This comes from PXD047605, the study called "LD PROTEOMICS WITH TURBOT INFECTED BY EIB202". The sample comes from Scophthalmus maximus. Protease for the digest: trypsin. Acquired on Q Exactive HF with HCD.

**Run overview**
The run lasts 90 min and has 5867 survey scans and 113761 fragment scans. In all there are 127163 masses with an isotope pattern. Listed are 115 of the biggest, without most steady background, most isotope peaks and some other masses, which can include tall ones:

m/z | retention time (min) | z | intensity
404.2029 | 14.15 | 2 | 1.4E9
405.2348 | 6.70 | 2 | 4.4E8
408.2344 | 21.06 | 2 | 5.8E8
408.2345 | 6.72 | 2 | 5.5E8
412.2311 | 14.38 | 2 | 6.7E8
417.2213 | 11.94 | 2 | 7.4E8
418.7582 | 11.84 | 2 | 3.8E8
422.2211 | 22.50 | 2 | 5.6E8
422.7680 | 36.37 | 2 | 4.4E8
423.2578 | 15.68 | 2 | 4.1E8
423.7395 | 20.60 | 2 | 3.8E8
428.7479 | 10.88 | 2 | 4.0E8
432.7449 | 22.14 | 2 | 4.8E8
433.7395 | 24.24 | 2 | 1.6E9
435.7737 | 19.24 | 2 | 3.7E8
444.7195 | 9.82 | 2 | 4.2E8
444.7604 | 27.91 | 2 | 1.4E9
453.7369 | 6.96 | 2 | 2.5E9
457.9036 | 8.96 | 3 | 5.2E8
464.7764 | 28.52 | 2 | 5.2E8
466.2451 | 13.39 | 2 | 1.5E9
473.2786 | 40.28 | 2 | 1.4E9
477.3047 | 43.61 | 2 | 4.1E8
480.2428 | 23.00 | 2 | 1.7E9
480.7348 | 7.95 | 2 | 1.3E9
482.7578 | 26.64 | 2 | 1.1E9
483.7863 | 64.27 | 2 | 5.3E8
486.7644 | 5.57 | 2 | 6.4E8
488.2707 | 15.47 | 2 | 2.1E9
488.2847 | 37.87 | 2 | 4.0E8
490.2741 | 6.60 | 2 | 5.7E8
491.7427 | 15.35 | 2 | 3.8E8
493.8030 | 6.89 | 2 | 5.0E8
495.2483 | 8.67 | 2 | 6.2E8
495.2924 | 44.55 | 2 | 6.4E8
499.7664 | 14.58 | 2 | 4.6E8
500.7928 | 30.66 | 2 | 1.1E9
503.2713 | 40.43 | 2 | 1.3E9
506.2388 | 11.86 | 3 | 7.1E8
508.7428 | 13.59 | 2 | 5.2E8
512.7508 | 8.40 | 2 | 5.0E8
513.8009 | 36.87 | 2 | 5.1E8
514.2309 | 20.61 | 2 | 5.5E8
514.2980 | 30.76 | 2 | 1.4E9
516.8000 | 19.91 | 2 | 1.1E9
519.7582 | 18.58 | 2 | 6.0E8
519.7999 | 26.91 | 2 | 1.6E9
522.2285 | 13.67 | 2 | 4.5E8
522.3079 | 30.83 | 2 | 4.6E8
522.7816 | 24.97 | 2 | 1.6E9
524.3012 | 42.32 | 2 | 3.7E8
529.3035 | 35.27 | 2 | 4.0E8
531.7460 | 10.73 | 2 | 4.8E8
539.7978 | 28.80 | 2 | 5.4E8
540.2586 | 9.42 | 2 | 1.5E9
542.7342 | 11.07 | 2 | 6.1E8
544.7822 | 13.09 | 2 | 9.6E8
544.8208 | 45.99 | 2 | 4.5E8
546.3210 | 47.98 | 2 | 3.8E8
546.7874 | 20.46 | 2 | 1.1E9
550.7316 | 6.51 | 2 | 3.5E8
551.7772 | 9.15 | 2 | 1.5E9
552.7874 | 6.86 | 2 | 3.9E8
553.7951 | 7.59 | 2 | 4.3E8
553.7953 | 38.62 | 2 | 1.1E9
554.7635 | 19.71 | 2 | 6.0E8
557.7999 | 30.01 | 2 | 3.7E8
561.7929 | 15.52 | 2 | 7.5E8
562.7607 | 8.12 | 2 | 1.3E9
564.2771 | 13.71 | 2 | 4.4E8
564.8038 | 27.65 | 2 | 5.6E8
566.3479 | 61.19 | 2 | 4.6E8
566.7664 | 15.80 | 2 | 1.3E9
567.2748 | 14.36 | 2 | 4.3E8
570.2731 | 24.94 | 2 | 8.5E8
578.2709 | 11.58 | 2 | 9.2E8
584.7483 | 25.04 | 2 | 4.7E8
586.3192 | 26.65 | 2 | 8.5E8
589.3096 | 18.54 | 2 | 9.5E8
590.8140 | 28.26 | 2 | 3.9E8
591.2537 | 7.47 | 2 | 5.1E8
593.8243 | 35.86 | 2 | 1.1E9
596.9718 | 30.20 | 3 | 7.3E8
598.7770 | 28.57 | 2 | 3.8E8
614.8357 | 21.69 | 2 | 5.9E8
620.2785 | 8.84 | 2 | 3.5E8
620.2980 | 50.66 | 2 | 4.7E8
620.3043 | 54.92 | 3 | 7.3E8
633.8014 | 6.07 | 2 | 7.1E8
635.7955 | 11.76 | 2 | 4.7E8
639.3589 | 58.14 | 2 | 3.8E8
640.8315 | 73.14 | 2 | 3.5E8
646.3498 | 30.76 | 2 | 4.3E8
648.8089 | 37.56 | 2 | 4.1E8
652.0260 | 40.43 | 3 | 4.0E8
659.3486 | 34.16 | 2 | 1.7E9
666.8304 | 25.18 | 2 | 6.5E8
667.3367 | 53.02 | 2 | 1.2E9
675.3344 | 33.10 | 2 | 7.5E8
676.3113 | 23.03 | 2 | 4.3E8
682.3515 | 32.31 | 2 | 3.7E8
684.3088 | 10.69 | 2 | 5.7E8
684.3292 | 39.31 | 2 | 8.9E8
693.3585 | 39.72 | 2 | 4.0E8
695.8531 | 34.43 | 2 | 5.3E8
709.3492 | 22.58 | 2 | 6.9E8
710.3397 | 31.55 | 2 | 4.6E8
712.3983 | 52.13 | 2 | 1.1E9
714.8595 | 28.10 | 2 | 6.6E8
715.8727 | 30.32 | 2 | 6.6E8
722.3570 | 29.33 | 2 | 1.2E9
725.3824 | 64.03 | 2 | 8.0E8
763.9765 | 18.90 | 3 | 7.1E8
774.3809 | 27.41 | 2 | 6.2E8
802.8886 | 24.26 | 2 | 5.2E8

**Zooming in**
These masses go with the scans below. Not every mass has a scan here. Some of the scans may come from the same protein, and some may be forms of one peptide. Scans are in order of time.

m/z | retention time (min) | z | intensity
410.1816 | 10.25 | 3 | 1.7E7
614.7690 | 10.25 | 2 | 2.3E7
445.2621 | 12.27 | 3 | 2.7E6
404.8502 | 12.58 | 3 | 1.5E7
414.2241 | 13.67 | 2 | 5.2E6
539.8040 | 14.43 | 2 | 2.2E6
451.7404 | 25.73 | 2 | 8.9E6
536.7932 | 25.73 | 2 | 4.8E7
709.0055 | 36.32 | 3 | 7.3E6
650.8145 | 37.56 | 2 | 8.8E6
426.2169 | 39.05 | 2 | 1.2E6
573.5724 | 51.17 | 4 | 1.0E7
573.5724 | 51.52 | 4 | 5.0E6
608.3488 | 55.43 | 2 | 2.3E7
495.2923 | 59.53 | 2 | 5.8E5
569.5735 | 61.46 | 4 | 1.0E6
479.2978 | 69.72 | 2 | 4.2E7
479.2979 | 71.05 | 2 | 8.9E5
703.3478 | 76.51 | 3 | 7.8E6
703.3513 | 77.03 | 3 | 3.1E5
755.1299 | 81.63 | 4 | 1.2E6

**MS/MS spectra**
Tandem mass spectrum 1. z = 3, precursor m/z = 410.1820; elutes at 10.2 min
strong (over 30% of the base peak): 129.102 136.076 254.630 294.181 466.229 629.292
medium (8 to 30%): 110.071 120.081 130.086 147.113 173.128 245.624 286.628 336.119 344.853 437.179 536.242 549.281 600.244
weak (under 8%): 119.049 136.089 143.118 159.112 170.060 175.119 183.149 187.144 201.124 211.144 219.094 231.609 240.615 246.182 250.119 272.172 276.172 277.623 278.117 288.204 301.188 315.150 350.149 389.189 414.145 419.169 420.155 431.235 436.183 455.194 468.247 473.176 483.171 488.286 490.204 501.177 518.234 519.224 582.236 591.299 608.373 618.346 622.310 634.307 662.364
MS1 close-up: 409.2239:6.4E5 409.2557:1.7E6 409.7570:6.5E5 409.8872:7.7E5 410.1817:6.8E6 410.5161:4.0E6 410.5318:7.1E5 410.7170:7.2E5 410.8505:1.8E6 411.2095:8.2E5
Peptide: M[+15.9949]EHSVYGDFK, 0.99
Source protein: Glycine N-methyltransferase (gnmt, A0A8D3E431)
Explained peaks:
H immonium	110.071
F immonium	120.081
y1-18	129.102
y1-17	130.086
Y immonium	136.076
y1	147.113
y2-18	276.172
y2	294.181
y5^2	315.150
internal YGD	336.119
b3	414.145
b4-64	437.179
y4	466.229
b4	501.177
b5-18	582.236
b5	600.244
y5	629.292

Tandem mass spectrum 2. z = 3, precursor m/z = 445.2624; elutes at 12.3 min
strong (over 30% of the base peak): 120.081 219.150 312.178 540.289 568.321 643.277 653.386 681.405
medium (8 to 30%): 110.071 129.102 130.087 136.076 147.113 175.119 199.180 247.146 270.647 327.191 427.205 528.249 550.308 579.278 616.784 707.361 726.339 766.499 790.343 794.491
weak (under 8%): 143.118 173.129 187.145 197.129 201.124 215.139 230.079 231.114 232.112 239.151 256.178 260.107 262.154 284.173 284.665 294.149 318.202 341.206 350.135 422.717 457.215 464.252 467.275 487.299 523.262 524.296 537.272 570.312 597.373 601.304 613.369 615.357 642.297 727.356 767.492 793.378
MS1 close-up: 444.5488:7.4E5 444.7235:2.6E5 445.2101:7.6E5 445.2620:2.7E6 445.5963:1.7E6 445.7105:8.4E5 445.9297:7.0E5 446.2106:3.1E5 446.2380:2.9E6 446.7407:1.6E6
Peptide: VRPGGTLIIDHR, 0.99
Source protein: Glycine N-methyltransferase (gnmt, A0A8D3E431)
Explained peaks:
H immonium	110.071
b2-17^2	120.081
y1	175.119
internal TL-28	187.145
internal TL-18	197.129
internal TL	215.139
b2-17	239.151
b2	256.178
y4^2	270.647
b6^2	284.665
y2	312.178
y5^2	327.191
b7^2	341.206
y3	427.205
b5	467.275
y4-17	523.262
y4	540.289
b6-18	550.308
b6	568.321
b7	681.405
a8	766.499
b8	794.491

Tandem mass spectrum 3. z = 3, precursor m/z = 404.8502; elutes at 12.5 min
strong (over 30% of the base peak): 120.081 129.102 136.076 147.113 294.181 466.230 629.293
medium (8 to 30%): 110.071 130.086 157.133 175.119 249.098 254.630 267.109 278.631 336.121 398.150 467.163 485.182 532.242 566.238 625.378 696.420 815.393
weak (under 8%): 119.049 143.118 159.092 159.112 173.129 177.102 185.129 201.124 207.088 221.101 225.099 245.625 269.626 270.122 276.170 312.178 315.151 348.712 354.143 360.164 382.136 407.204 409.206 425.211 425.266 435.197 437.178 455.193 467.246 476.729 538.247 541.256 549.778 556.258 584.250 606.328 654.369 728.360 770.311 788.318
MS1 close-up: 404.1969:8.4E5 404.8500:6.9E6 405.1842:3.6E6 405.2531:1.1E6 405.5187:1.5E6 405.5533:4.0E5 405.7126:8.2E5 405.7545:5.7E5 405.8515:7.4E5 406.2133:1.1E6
Compared with scan 1, the neutral mass is about 16.00 Da lighter. Shared peaks include that scan's y1, y2, y4, y5 and y5^2. Shifted by that mass: scan 1's b3 to 398.150, b4 to 485.182, b5 to 584.250.
Peptide: MEHSVYGDFK, 0.99
Source protein: Glycine N-methyltransferase (gnmt, A0A8D3E431)
Explained peaks:
H immonium	110.071
F immonium	120.081
y1-18	129.102
y1-17	130.086
Y immonium	136.076
y1	147.113
internal HS-18	207.088
internal HS	225.099
internal EH-18	249.098
internal EH	267.109
y2-18	276.170
y2	294.181
y5^2	315.151
internal YGD	336.121
internal EHS	354.143
b3	398.150
y3	409.206
y4	466.230
y8^2	476.729
b4	485.182
y9-18^2	532.242
y9^2	541.256
a5	556.258
b5-18	566.238
b5	584.250
y5	629.293
y6	728.360
y7	815.393

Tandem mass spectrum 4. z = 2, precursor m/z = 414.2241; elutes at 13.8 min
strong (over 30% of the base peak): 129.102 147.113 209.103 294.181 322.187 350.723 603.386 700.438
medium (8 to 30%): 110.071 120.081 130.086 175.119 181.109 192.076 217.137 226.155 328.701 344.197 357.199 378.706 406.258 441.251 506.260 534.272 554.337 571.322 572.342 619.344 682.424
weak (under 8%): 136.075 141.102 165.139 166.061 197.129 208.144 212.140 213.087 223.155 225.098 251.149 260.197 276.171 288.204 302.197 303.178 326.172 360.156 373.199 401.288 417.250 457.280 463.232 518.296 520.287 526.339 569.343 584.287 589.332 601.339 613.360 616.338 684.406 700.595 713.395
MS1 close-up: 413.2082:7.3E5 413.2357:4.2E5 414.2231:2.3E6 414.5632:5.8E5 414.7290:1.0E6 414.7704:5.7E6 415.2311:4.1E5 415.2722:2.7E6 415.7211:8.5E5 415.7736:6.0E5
Peptide: AHLPDFK, 0.98
Source protein: Glycine N-methyltransferase (gnmt, A0A8D3E431)
Explained peaks:
H immonium	110.071
F immonium	120.081
y1-18	129.102
y1-17	130.086
y1	147.113
a2	181.109
b2	209.103
y2-18	276.171
y2	294.181
b3	322.187
internal LPD	326.172
internal PDF	360.156
y6^2	378.706
internal HLPD	463.232
y4	506.260
y5-18	601.339
y5	619.344

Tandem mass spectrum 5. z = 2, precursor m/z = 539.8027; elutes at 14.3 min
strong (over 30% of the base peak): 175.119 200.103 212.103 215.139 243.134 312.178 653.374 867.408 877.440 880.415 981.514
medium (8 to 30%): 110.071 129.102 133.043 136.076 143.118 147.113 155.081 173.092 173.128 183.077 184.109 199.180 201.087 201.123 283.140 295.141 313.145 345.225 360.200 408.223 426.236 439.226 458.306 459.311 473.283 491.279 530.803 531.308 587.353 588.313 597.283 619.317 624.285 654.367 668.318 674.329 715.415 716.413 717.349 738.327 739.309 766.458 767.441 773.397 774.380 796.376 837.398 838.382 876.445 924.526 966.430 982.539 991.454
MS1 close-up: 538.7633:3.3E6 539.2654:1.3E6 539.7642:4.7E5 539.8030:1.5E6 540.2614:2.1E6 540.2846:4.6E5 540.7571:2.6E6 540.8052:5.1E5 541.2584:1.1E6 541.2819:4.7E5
Against scan 2, this peptide measures about 255.17 Da lighter. Recurring here: scan 2's y1 and y2. Moved by the same mass: scan 2's b5 to 212.103 (b3 here), b7 to 426.236 (b5 here).
Peptide: PGGTLIIDHR, 0.99
Source protein: Glycine N-methyltransferase (gnmt, A0A8D3E431)
Explained peaks:
H immonium	110.071
b2	155.081
y1	175.119
a3	184.109
b3	212.103
b4-18	295.141
y2	312.178
b5-18	408.223
b5	426.236
y9^2	491.279
precursor-18^2	530.803
precursor-18^2 iso1	531.308
y5	653.374
y6	766.458
y8	924.526

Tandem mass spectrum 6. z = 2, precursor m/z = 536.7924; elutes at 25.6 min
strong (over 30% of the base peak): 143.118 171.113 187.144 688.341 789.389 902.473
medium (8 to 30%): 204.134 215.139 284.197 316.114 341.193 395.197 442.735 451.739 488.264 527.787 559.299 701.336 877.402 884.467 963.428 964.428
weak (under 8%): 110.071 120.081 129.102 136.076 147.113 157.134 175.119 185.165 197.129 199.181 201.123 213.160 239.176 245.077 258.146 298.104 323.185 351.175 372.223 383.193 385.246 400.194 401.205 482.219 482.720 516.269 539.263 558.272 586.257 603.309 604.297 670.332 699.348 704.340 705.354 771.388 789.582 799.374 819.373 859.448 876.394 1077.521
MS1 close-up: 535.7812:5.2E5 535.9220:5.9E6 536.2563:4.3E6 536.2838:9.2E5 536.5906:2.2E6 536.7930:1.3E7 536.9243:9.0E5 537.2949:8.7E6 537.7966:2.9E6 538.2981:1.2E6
Peptide: GLLTEAFHGK, 0.99
Source protein: Glycine N-methyltransferase (gnmt, A0A8D3E431)
Explained peaks:
H immonium	110.071
F immonium	120.081
y1-18	129.102
a2	143.118
y1	147.113
b2	171.113
internal LT-28	187.144
internal LT-18	197.129
y2	204.134
internal LT	215.139
b3	284.197
y3-18	323.185
y3	341.193
b4	385.246
y7^2	395.197
y8-18^2	442.735
y8^2	451.739
y4	488.264
precursor-18^2	527.787
y5	559.299
y6-18	670.332
y6	688.341
y7	789.389
y8-18	884.467
y8	902.473

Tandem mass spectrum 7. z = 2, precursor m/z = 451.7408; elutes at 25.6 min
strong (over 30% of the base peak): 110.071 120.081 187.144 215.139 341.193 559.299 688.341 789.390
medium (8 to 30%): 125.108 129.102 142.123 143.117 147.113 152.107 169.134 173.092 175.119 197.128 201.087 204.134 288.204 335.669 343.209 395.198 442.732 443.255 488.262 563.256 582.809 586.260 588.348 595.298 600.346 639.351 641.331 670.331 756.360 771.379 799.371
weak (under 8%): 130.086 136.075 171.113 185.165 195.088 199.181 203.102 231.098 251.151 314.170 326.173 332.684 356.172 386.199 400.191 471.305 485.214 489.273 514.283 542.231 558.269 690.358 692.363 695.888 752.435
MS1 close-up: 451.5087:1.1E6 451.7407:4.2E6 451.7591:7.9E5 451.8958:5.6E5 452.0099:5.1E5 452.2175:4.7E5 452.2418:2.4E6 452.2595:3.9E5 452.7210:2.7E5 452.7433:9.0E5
Relative to scan 6, this peptide measures about 170.10 Da lighter. The two peak together, so the shorter may have broken off the longer in the ion source. The peaks in common include that scan's y1, y2, y3, y4, y5, y6, y7 and y7^2. Shifted by that mass: scan 6's b4 to 215.139 (b2 here).
Peptide: LTEAFHGK, 0.99
Source protein: Glycine N-methyltransferase (gnmt, A0A8D3E431)
Explained peaks:
H immonium	110.071
F immonium	120.081
y1-18	129.102
y1-17	130.086
y1	147.113
internal EA-28	173.092
a2	187.144
internal HG	195.088
b2-18	197.128
internal EA	201.087
internal TE-28	203.102
y2	204.134
b2	215.139
internal TE	231.098
b3-18	326.173
y6-18^2	335.669
y3	341.193
internal AFH	356.172
y7^2	395.198
precursor-18^2	442.732
internal EAFH	485.214
y4	488.262
y5	559.299
y6-18	670.331
y6	688.341
b7	756.360
y7-18	771.379
y7	789.390

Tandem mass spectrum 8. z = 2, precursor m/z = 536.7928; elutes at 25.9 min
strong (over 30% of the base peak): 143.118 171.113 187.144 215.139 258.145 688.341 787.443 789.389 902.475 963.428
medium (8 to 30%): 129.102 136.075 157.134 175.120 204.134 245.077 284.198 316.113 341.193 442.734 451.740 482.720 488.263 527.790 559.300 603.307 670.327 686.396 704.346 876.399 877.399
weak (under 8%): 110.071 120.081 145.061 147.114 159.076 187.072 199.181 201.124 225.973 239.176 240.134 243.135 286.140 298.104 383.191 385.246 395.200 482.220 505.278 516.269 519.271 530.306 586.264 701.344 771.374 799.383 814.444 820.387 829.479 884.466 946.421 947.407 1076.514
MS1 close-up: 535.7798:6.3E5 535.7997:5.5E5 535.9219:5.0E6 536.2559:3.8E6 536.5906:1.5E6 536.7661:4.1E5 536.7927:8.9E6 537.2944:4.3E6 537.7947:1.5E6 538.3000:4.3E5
The same precursor as scan 6 and at about the same time. Shared peaks include that scan's y3, y4, y5, y6, y7, y7^2, y8 and y8^2.
Peptide: GLLTEAFHGK, 0.99
Source protein: Glycine N-methyltransferase (gnmt, A0A8D3E431)
Explained peaks:
H immonium	110.071
F immonium	120.081
y1-18	129.102
a2	143.118
y1	147.114
b2	171.113
internal LT-28	187.144
y2	204.134
internal LT	215.139
b3	284.198
y3	341.193
b4	385.246
y7^2	395.200
y8-18^2	442.734
y8^2	451.740
y4	488.263
precursor-18^2	527.790
y5	559.300
y6-18	670.327
y6	688.341
y7-18	771.374
y7	789.389
y8-18	884.466
y8	902.475

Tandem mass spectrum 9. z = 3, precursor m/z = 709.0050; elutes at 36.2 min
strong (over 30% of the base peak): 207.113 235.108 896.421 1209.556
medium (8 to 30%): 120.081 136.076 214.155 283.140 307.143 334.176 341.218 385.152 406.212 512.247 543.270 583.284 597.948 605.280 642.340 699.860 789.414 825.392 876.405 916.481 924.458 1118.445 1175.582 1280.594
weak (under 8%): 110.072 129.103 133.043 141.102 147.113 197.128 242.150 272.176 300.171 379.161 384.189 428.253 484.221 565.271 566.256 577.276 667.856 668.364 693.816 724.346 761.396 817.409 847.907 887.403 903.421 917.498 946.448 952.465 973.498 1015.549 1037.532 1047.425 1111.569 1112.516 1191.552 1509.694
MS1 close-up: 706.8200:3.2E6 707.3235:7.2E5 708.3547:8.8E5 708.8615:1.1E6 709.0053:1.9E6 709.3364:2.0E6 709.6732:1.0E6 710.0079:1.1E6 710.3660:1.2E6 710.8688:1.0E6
Peptide: AYVPGQTQAPC[+57.0215]YFVHVC[+57.0215]K, 0.99
Source protein: Glycine N-methyltransferase (gnmt, A0A8D3E431)
Explained peaks:
H immonium	110.072
F immonium	120.081
y1-18	129.103
C(cam) immonium	133.043
Y immonium	136.076
y1	147.113
internal VP	197.128
a2	207.113
b2	235.108
internal PGQ	283.140
y2	307.143
b3	334.176
internal PGQT	384.189
y3	406.212
internal PGQTQ	512.247
y4	543.270
internal PGQTQA	583.284
y15^3	597.948
y9^2	605.280
y5	642.340
y6	789.414
y15^2	896.421
y7	952.465
y9	1209.556
y10	1280.594
y12	1509.694
Apparently also in the isolation window: YSQLVTFSPM[+15.9949]AR (2+), giving b3 379.161, y5 577.276, y6 724.346, y7 825.392, y8 924.458

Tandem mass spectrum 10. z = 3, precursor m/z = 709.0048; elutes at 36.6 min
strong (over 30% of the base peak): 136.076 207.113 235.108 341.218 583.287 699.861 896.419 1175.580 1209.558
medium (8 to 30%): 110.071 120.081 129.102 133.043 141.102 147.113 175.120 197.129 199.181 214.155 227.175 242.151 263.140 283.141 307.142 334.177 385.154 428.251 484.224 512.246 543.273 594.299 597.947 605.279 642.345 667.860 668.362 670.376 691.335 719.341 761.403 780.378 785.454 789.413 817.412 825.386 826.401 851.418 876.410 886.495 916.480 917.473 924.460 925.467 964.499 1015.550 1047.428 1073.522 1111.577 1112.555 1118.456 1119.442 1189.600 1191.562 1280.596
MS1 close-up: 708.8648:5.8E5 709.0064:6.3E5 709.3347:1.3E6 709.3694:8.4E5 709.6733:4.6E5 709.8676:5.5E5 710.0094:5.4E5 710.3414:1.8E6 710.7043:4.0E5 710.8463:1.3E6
The same precursor as scan 9 and at about the same time. The peaks in common include scan 9's y4, y5, y6, y9, y9^2, y10, y15^2 and y15^3.
Peptide: AYVPGQTQAPC[+57.0215]YFVHVC[+57.0215]K, 0.99
Source protein: Glycine N-methyltransferase (gnmt, A0A8D3E431)
Explained peaks:
H immonium	110.071
F immonium	120.081
y1-18	129.102
C(cam) immonium	133.043
Y immonium	136.076
y1	147.113
a2	207.113
b2	235.108
internal PGQ	283.141
y2	307.142
b3	334.177
internal PGQTQ	512.246
y4	543.273
internal PGQTQA	583.287
y15^3	597.947
y9^2	605.279
y5	642.345
y6	789.413
y15^2	896.419
y9	1209.558
y10	1280.596

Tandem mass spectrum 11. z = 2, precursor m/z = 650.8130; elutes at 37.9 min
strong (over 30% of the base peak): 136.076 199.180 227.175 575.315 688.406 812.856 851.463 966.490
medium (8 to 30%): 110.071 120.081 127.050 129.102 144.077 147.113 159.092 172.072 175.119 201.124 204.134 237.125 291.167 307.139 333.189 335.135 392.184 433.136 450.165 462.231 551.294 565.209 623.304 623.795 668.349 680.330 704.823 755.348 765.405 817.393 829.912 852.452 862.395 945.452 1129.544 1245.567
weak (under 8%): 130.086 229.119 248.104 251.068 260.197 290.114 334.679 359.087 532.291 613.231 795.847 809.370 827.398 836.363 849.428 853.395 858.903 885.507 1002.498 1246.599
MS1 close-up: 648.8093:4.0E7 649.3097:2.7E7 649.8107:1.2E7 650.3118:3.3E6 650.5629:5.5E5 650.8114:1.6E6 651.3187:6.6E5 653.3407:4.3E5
Peptide: [+57.0215]-NYDYILETGR, 0.85; alternatively something else, 0.15
Source protein: Glycine N-methyltransferase (gnmt, A0A8D3E431)
Explained peaks:
Y immonium	136.076
a1	144.077
b1	172.072
y1	175.119
a2	307.139
y3	333.189
b2	335.135
internal DYI	392.184
b3-17	433.136
b3	450.165
y4	462.231
y5	575.315
b4	613.231
y6	688.406
y7	851.463
y8	966.490
y9	1129.544

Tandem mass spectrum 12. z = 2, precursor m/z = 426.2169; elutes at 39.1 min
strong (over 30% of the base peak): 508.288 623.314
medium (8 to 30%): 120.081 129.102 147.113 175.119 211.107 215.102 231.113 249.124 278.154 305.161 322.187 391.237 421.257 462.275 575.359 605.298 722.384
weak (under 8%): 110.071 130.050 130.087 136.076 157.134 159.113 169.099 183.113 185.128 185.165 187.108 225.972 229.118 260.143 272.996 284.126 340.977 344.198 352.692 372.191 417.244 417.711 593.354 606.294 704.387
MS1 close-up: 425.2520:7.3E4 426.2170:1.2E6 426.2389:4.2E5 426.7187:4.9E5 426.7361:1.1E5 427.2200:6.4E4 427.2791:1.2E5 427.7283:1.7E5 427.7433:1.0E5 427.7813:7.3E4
Peptide: [+42.0106]-SVDSVFR, 0.99
Source protein: Glycine N-methyltransferase (gnmt, A0A8D3E431)
Explained peaks:
F immonium	120.081
b1	130.050
internal SV-28	159.113
internal SV-18	169.099
y1	175.119
internal SV	187.108
b2-18	211.107
internal VD	215.102
b2	229.118
y2-17	305.161
y2	322.187
y6-18^2	352.692
y3	421.257
y4	508.288
y5-18	605.298
y5-17	606.294
y5	623.314
y6	722.384

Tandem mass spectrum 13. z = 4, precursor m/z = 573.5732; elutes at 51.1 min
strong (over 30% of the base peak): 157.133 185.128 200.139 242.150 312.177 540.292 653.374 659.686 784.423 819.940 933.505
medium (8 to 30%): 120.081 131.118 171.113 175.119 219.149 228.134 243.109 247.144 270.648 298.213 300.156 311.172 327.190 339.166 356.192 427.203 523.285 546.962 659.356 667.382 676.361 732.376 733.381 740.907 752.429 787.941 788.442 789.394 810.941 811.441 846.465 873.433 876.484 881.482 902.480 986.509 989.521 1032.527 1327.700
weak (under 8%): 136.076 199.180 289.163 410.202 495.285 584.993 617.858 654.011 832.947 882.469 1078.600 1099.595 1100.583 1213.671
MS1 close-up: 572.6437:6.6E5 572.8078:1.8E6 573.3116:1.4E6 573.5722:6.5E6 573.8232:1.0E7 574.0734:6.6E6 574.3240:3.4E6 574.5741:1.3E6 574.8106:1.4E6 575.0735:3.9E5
Compared with scan 2, this peptide measures about 957.50 Da heavier. The peaks in common include scan 2's y1, y2, y3, y4, y4^2 and y5^2. Moved by the same mass: that scan's b2 to 1213.671 (b11 here).
Peptide: LALQNIASM[+15.9949]VRPGGTLIIDHR, 0.99
Source protein: Glycine N-methyltransferase (gnmt, A0A8D3E431)
Explained peaks:
a2	157.133
y1	175.119
b2	185.128
internal NI-28	200.139
internal NI	228.134
internal LQ	242.150
internal QN	243.109
y4^2	270.648
b3	298.213
y2	312.177
y5^2	327.190
internal LQN	356.192
y3	427.203
y14^3	523.285
y4	540.292
y15^3	546.962
y11^2	617.858
y5	653.374
y12^2	667.382
y13^2	740.907
y14^2	784.423
b16-18^2	810.941
b16-17^2	811.441
y17^2	933.505
y10	1078.600
b11	1213.671

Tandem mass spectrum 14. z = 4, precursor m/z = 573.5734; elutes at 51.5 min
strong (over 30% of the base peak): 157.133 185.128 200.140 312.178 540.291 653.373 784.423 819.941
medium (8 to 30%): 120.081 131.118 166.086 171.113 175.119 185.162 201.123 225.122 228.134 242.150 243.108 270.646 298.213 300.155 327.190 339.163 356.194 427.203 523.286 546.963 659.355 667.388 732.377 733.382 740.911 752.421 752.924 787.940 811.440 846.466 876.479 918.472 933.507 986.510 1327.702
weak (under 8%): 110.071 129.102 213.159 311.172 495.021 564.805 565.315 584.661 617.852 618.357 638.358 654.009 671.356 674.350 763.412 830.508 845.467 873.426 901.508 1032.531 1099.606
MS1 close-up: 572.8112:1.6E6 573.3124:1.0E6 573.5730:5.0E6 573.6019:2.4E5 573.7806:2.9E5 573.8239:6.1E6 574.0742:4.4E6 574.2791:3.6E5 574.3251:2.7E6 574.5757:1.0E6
Same precursor as scan 13 and at about the same time. Shared peaks include scan 13's y5^2, y11^2, y12^2, y13^2, y14^2, y14^3, y15^3 and y17^2.
Peptide: LALQNIASM[+15.9949]VRPGGTLIIDHR, 0.99
Source protein: Glycine N-methyltransferase (gnmt, A0A8D3E431)
Explained peaks:
H immonium	110.071
a2	157.133
y1	175.119
b2	185.128
internal NI-28	200.140
internal NI	228.134
internal LQ	242.150
internal QN	243.108
y4^2	270.646
b3	298.213
y2	312.178
y5^2	327.190
internal LQN	356.194
y3	427.203
y14^3	523.286
y4	540.291
y15^3	546.963
y16^3	584.661
y11^2	617.852
y11^2 iso1	618.357
y5	653.373
y12^2	667.388
y13^2	740.911
y14-64^2	752.421
y14-64^2 iso1	752.924
b15^2	763.412
y14^2	784.423
b16-17^2	811.440
b16^2	819.941
y17-64^2	901.508
y17^2	933.507

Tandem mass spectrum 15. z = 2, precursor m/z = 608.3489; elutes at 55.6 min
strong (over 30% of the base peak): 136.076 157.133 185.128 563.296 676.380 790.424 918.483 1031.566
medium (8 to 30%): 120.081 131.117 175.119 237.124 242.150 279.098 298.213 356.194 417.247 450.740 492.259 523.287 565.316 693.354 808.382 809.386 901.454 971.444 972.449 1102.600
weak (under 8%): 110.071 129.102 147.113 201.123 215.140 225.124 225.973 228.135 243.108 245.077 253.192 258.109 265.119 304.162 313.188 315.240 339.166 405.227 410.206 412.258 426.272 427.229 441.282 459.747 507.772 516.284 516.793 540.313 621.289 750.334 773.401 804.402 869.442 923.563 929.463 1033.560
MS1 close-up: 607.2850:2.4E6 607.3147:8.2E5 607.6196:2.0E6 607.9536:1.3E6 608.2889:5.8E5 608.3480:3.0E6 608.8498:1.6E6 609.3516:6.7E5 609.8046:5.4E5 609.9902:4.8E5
Compared with scan 13, this peptide measures about 1075.58 Da lighter. The peaks in common include scan 13's b2, b3 and y1.
Peptide: LALQNIASMVR, 0.99
Source protein: Glycine N-methyltransferase (gnmt, A0A8D3E431)
Explained peaks:
a2	157.133
y1	175.119
b2	185.128
internal NI	228.135
internal LQ	242.150
internal QN	243.108
b3	298.213
internal ALQ	313.188
internal LQN	356.194
y3	405.227
b4	426.272
internal ALQN	427.229
y8-18^2	450.740
y8^2	459.747
y4	492.259
y9-17^2	507.772
y9^2	516.284
b5-17	523.287
b5	540.313
y5	563.296
y6	676.380
y7-17	773.401
y7	790.424
y8-17	901.454
y8	918.483
y9	1031.566
y10	1102.600

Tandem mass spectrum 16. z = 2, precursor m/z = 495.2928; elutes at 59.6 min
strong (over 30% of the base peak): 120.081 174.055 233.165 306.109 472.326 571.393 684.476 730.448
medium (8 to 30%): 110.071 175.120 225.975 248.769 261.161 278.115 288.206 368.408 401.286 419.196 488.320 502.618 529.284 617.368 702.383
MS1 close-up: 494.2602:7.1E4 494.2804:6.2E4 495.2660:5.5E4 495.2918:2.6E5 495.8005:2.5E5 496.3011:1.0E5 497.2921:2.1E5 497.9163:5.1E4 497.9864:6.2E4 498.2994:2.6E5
Peptide: SW[+31.9898]LVALLR, 0.90
Source protein: Glycine N-methyltransferase (gnmt, A0A8D3E431)
Explained peaks:
y1	175.120
a2	278.115
y2	288.206
b2	306.109
y3	401.286
b3	419.196
y4	472.326
y5	571.393
y6	684.476
b6	702.383

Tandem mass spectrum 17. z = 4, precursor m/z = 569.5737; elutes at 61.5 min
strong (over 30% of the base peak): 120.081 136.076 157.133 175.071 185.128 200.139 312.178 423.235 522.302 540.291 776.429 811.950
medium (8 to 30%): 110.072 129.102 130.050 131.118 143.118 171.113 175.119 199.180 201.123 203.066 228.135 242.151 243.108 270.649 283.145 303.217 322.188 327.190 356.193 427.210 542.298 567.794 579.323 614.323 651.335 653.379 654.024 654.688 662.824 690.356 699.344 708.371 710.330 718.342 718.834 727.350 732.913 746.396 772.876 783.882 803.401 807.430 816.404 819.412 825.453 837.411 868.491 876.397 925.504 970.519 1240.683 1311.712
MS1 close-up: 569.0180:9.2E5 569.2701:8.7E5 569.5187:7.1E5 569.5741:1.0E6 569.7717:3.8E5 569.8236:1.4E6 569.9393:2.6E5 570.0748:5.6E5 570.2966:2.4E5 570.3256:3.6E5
Compared with scan 13, the neutral mass is about 16.00 Da lighter. Recurring here: scan 13's b2, y1, y2, y3, y4, y4^2, y5 and y5^2. Shifted by that mass, divided by the ion's charge: scan 13's y13^2 to 732.913, y14^2 to 776.429, y17^2 to 925.504.
Peptide: LALQNIASMVRPGGTLIIDHR, 0.99
Source protein: Glycine N-methyltransferase (gnmt, A0A8D3E431)
Explained peaks:
H immonium	110.072
a2	157.133
y1	175.119
b2	185.128
internal NI-28	200.139
internal NI	228.135
internal LQ	242.151
internal QN	243.108
y4^2	270.649
y2	312.178
y5^2	327.190
internal LQN	356.193
y3	427.210
b5-18	522.302
y4	540.291
y16^3	579.323
y5	653.379
y13^2	732.913
b15-18^2	746.396
y14^2	776.429
b16^2	811.950
b17^2	868.491
y17^2	925.504

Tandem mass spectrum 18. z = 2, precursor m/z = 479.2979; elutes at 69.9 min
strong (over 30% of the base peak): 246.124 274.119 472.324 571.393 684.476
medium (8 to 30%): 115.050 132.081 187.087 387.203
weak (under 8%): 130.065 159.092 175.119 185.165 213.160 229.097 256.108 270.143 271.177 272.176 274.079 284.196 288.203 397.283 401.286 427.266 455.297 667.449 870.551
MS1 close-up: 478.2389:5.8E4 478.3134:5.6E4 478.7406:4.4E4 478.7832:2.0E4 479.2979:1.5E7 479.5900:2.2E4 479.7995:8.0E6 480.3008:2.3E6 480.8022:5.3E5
Against scan 16, this peptide measures about 31.99 Da lighter. Recurring here: scan 16's y1, y2, y3, y4, y5 and y6. Shifted by that mass: scan 16's b2 to 274.119, b3 to 387.203.
Peptide: SWLVALLR, 0.99
Source protein: Glycine N-methyltransferase (gnmt, A0A8D3E431)
Explained peaks:
W immonium	159.092
y1	175.119
internal LV-28	185.165
internal LV	213.160
a2	246.124
b2-18	256.108
y2-17	271.177
b2	274.119
internal LVA	284.196
y2	288.203
b3	387.203
internal LVAL	397.283
y3	401.286
y7-17^2	427.266
y4-17	455.297
y4	472.324
y5	571.393
y6-17	667.449
y6	684.476
y7	870.551

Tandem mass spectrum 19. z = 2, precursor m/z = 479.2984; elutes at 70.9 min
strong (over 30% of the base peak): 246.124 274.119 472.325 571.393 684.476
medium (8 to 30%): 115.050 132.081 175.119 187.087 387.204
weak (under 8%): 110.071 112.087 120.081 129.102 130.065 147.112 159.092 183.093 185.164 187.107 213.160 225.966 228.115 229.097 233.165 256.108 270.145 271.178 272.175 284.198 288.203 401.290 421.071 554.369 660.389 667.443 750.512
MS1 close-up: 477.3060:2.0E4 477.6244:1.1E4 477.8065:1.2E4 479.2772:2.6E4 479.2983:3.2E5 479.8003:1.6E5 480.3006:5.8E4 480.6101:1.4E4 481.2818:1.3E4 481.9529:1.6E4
Same precursor as scan 18. The peaks in common include that scan's b2, b3, y1, y2, y3, y4, y5 and y6.
Peptide: SWLVALLR, 0.99
Source protein: Glycine N-methyltransferase (gnmt, A0A8D3E431)
Explained peaks:
R-17 immonium	112.087
W immonium	159.092
y1	175.119
internal LV-28	185.164
internal LV	213.160
a2	246.124
b2-18	256.108
y2-17	271.178
b2	274.119
internal LVA	284.198
y2	288.203
b3	387.204
y3	401.290
y4	472.325
y5-17	554.369
y5	571.393
y6	684.476

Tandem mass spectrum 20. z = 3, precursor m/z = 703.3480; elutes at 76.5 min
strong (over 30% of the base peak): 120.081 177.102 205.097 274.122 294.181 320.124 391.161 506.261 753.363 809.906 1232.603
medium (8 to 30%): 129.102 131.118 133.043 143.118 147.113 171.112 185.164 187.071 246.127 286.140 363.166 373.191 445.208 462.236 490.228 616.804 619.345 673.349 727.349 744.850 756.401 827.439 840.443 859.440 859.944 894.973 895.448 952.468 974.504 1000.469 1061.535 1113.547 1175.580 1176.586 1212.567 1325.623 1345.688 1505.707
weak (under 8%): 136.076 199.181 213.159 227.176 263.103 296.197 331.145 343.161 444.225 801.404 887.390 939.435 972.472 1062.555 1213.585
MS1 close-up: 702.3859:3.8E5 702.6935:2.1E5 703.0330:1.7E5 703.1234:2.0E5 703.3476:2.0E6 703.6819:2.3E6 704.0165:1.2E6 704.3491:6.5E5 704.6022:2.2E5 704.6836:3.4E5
Against scan 4, the neutral mass is about 1280.59 Da heavier. The peaks in common include scan 4's y1, y2, y4 and y5.
Peptide: GFDAVIC[+57.0215]LGNSFAHLPDFK, 0.99
Source protein: Glycine N-methyltransferase (gnmt, A0A8D3E431)
Explained peaks:
F immonium	120.081
y1-18	129.102
C(cam) immonium	133.043
internal AV-28	143.118
y1	147.113
internal AV	171.112
a2	177.102
internal VI-28	185.164
internal DA	187.071
b2	205.097
internal VI	213.159
internal IC[+57.0215]-28	246.127
internal FD	263.103
internal IC[+57.0215]	274.122
internal DAV	286.140
y2	294.181
b3	320.124
internal C[+57.0215]LG	331.145
a4	363.166
internal VIC[+57.0215]	373.191
b4	391.161
internal AVIC[+57.0215]	444.225
a5	462.236
b5	490.228
y4	506.261
y11^2	616.804
y5	619.345
y12^2	673.349
y13-17^2	744.850
y13^2	753.363
y6	756.401
y14^2	809.906
y7	827.439
y15^2	859.440
y15^2 iso1	859.944
y17^2	952.468
y8	974.504
y9	1061.535
y10	1175.580
y10 iso1	1176.586
y11	1232.603
y12	1345.688
y13	1505.707

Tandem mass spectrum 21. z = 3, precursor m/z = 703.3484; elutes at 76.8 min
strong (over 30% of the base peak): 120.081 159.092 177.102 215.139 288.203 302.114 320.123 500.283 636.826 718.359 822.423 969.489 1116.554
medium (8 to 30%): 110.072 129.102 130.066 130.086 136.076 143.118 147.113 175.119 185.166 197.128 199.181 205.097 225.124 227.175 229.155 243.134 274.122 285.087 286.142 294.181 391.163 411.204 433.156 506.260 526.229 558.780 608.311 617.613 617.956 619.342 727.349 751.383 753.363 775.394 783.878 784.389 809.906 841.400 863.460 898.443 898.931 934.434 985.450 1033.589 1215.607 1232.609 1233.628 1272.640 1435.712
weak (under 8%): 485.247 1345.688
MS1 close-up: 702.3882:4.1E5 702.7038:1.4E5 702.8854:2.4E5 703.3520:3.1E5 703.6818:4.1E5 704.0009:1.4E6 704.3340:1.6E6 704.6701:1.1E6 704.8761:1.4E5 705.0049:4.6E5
Same precursor as scan 20 and at about the same time. Shared peaks include that scan's y1, y2, y4, y5, y11, y12, y13^2 and y14^2.
Peptide: GFDAVIC[+57.0215]LGNSFAHLPDFK, 0.99
Source protein: Glycine N-methyltransferase (gnmt, A0A8D3E431)
Explained peaks:
H immonium	110.072
F immonium	120.081
y1-18	129.102
y1-17	130.086
y1	147.113
a2	177.102
b2	205.097
internal DAV	286.142
y2	294.181
b3-18	302.114
b3	320.123
b4	391.163
y4	506.260
y5	619.342
y13^2	753.363
y14^2	809.906
b17-18^2	898.931
y11	1232.609
y12	1345.688
Apparently also in the isolation window: EIWDMYGVFFANHPDLR (3+), giving y1 175.119, b2 243.134, y2 288.203, y4 500.283, y6 751.383, y7 822.423, y8 969.489, y9 1116.554, y11 1272.640, y12 1435.712

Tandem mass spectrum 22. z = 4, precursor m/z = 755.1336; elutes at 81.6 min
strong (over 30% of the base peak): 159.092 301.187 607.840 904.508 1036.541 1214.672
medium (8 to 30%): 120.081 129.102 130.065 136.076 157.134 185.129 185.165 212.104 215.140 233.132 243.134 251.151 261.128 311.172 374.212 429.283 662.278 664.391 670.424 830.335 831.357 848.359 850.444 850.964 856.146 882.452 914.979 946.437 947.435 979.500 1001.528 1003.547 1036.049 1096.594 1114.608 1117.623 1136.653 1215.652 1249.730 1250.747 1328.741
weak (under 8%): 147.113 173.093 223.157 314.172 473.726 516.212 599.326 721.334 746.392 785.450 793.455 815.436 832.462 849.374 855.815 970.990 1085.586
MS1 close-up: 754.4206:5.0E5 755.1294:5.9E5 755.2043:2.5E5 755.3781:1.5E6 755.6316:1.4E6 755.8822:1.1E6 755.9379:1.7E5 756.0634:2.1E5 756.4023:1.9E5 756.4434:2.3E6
Peptide: EAAFDQWVIEEANWLTLSEDIQKPGK, 0.90
Source protein: Glycine N-methyltransferase (gnmt, A0A8D3E431)
Explained peaks:
F immonium	120.081
y1-18	129.102
y1	147.113
W immonium	159.092
a2	173.093
y3	301.187
y4	429.283
b5-18	516.212
y11-18^2	599.326
b6	662.278
y6	670.424
y7	785.450
b7-18	830.335
b7	848.359
y15^2	850.444
y16^2	914.979
b8	947.435
y17-17^2	970.990
y17^2	979.500
y9	1001.528
y18^2	1036.049
y19^2	1085.586
y10-18	1096.594
y10	1114.608
y11	1215.652
y12	1328.741

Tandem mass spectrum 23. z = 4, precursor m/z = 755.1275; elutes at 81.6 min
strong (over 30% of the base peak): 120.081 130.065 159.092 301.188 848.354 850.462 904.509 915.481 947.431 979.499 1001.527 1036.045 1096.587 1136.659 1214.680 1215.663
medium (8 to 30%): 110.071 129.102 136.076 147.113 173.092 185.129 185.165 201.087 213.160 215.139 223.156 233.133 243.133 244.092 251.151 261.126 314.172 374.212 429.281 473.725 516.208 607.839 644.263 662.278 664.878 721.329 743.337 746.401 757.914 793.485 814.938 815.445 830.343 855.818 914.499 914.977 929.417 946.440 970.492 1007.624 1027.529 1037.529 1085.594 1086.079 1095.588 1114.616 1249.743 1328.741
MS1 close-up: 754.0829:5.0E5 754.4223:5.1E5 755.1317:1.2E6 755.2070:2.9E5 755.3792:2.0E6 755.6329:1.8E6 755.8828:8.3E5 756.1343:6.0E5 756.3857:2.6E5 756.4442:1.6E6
The same precursor as scan 22 and at about the same time. Shared peaks include scan 22's y9, y10, y11, y12, y15^2, y16^2, y17^2 and y18^2.
Peptide: EAAFDQWVIEEANWLTLSEDIQKPGK, 0.99
Source protein: Glycine N-methyltransferase (gnmt, A0A8D3E431)
Explained peaks:
F immonium	120.081
y1-18	129.102
y1	147.113
W immonium	159.092
a2	173.092
internal VI-28	185.165
b2	201.087
internal VI	213.160
internal LT	215.139
internal IE	243.133
internal DQ	244.092
y3	301.188
y4	429.281
b5-18	516.208
b6-18	644.263
b6	662.278
y12^2	664.878
y13^2	757.914
y14^2	814.938
y14^2 iso1	815.445
b7-18	830.343
b7	848.354
y15^2	850.462
y8	914.499
y16^2	914.977
y16^2 iso1	915.481
b8-18	929.417
b8	947.431
y17-18^2	970.492
y17^2	979.499
y9	1001.527
y18-17^2	1027.529
y18^2	1036.045
y10-18	1096.587
y10	1114.616
y11	1215.663
y12	1328.741

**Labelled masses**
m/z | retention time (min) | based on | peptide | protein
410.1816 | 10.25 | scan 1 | M[+15.9949]EHSVYGDFK | gnmt
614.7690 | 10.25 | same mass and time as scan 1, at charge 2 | M[+15.9949]EHSVYGDFK | gnmt
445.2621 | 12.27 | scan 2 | VRPGGTLIIDHR | gnmt
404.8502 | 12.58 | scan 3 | MEHSVYGDFK | gnmt
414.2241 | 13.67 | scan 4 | AHLPDFK | gnmt
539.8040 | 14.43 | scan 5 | PGGTLIIDHR | gnmt
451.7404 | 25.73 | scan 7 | LTEAFHGK | gnmt
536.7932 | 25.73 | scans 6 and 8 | GLLTEAFHGK | gnmt
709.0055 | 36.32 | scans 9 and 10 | AYVPGQTQAPC[+57.0215]YFVHVC[+57.0215]K | gnmt
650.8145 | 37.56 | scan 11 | [+57.0215]-NYDYILETGR | gnmt
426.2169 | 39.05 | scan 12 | [+42.0106]-SVDSVFR | gnmt
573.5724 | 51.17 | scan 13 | LALQNIASM[+15.9949]VRPGGTLIIDHR | gnmt
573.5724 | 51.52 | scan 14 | LALQNIASM[+15.9949]VRPGGTLIIDHR | gnmt
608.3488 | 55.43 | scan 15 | LALQNIASMVR | gnmt
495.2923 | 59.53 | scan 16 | SW[+31.9898]LVALLR | gnmt
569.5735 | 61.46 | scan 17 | LALQNIASMVRPGGTLIIDHR | gnmt
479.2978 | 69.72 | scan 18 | SWLVALLR | gnmt
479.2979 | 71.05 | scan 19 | SWLVALLR | gnmt
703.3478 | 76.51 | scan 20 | GFDAVIC[+57.0215]LGNSFAHLPDFK | gnmt
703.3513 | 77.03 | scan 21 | GFDAVIC[+57.0215]LGNSFAHLPDFK | gnmt
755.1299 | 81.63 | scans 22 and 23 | EAAFDQWVIEEANWLTLSEDIQKPGK | gnmt

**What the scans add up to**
- Scans 1, 2, 3, 4, 5, 6, 7, 8, 9, 10, 11, 12, 13, 14, 15, 16, 17, 18, 19, 20, 21, 22 and 23: 14 peptides of Glycine N-methyltransferase (gnmt, A0A8D3E431). These scans cover residues 2-8, 48-55, 106-150, 158-188 and 255-292 of its 295 residues.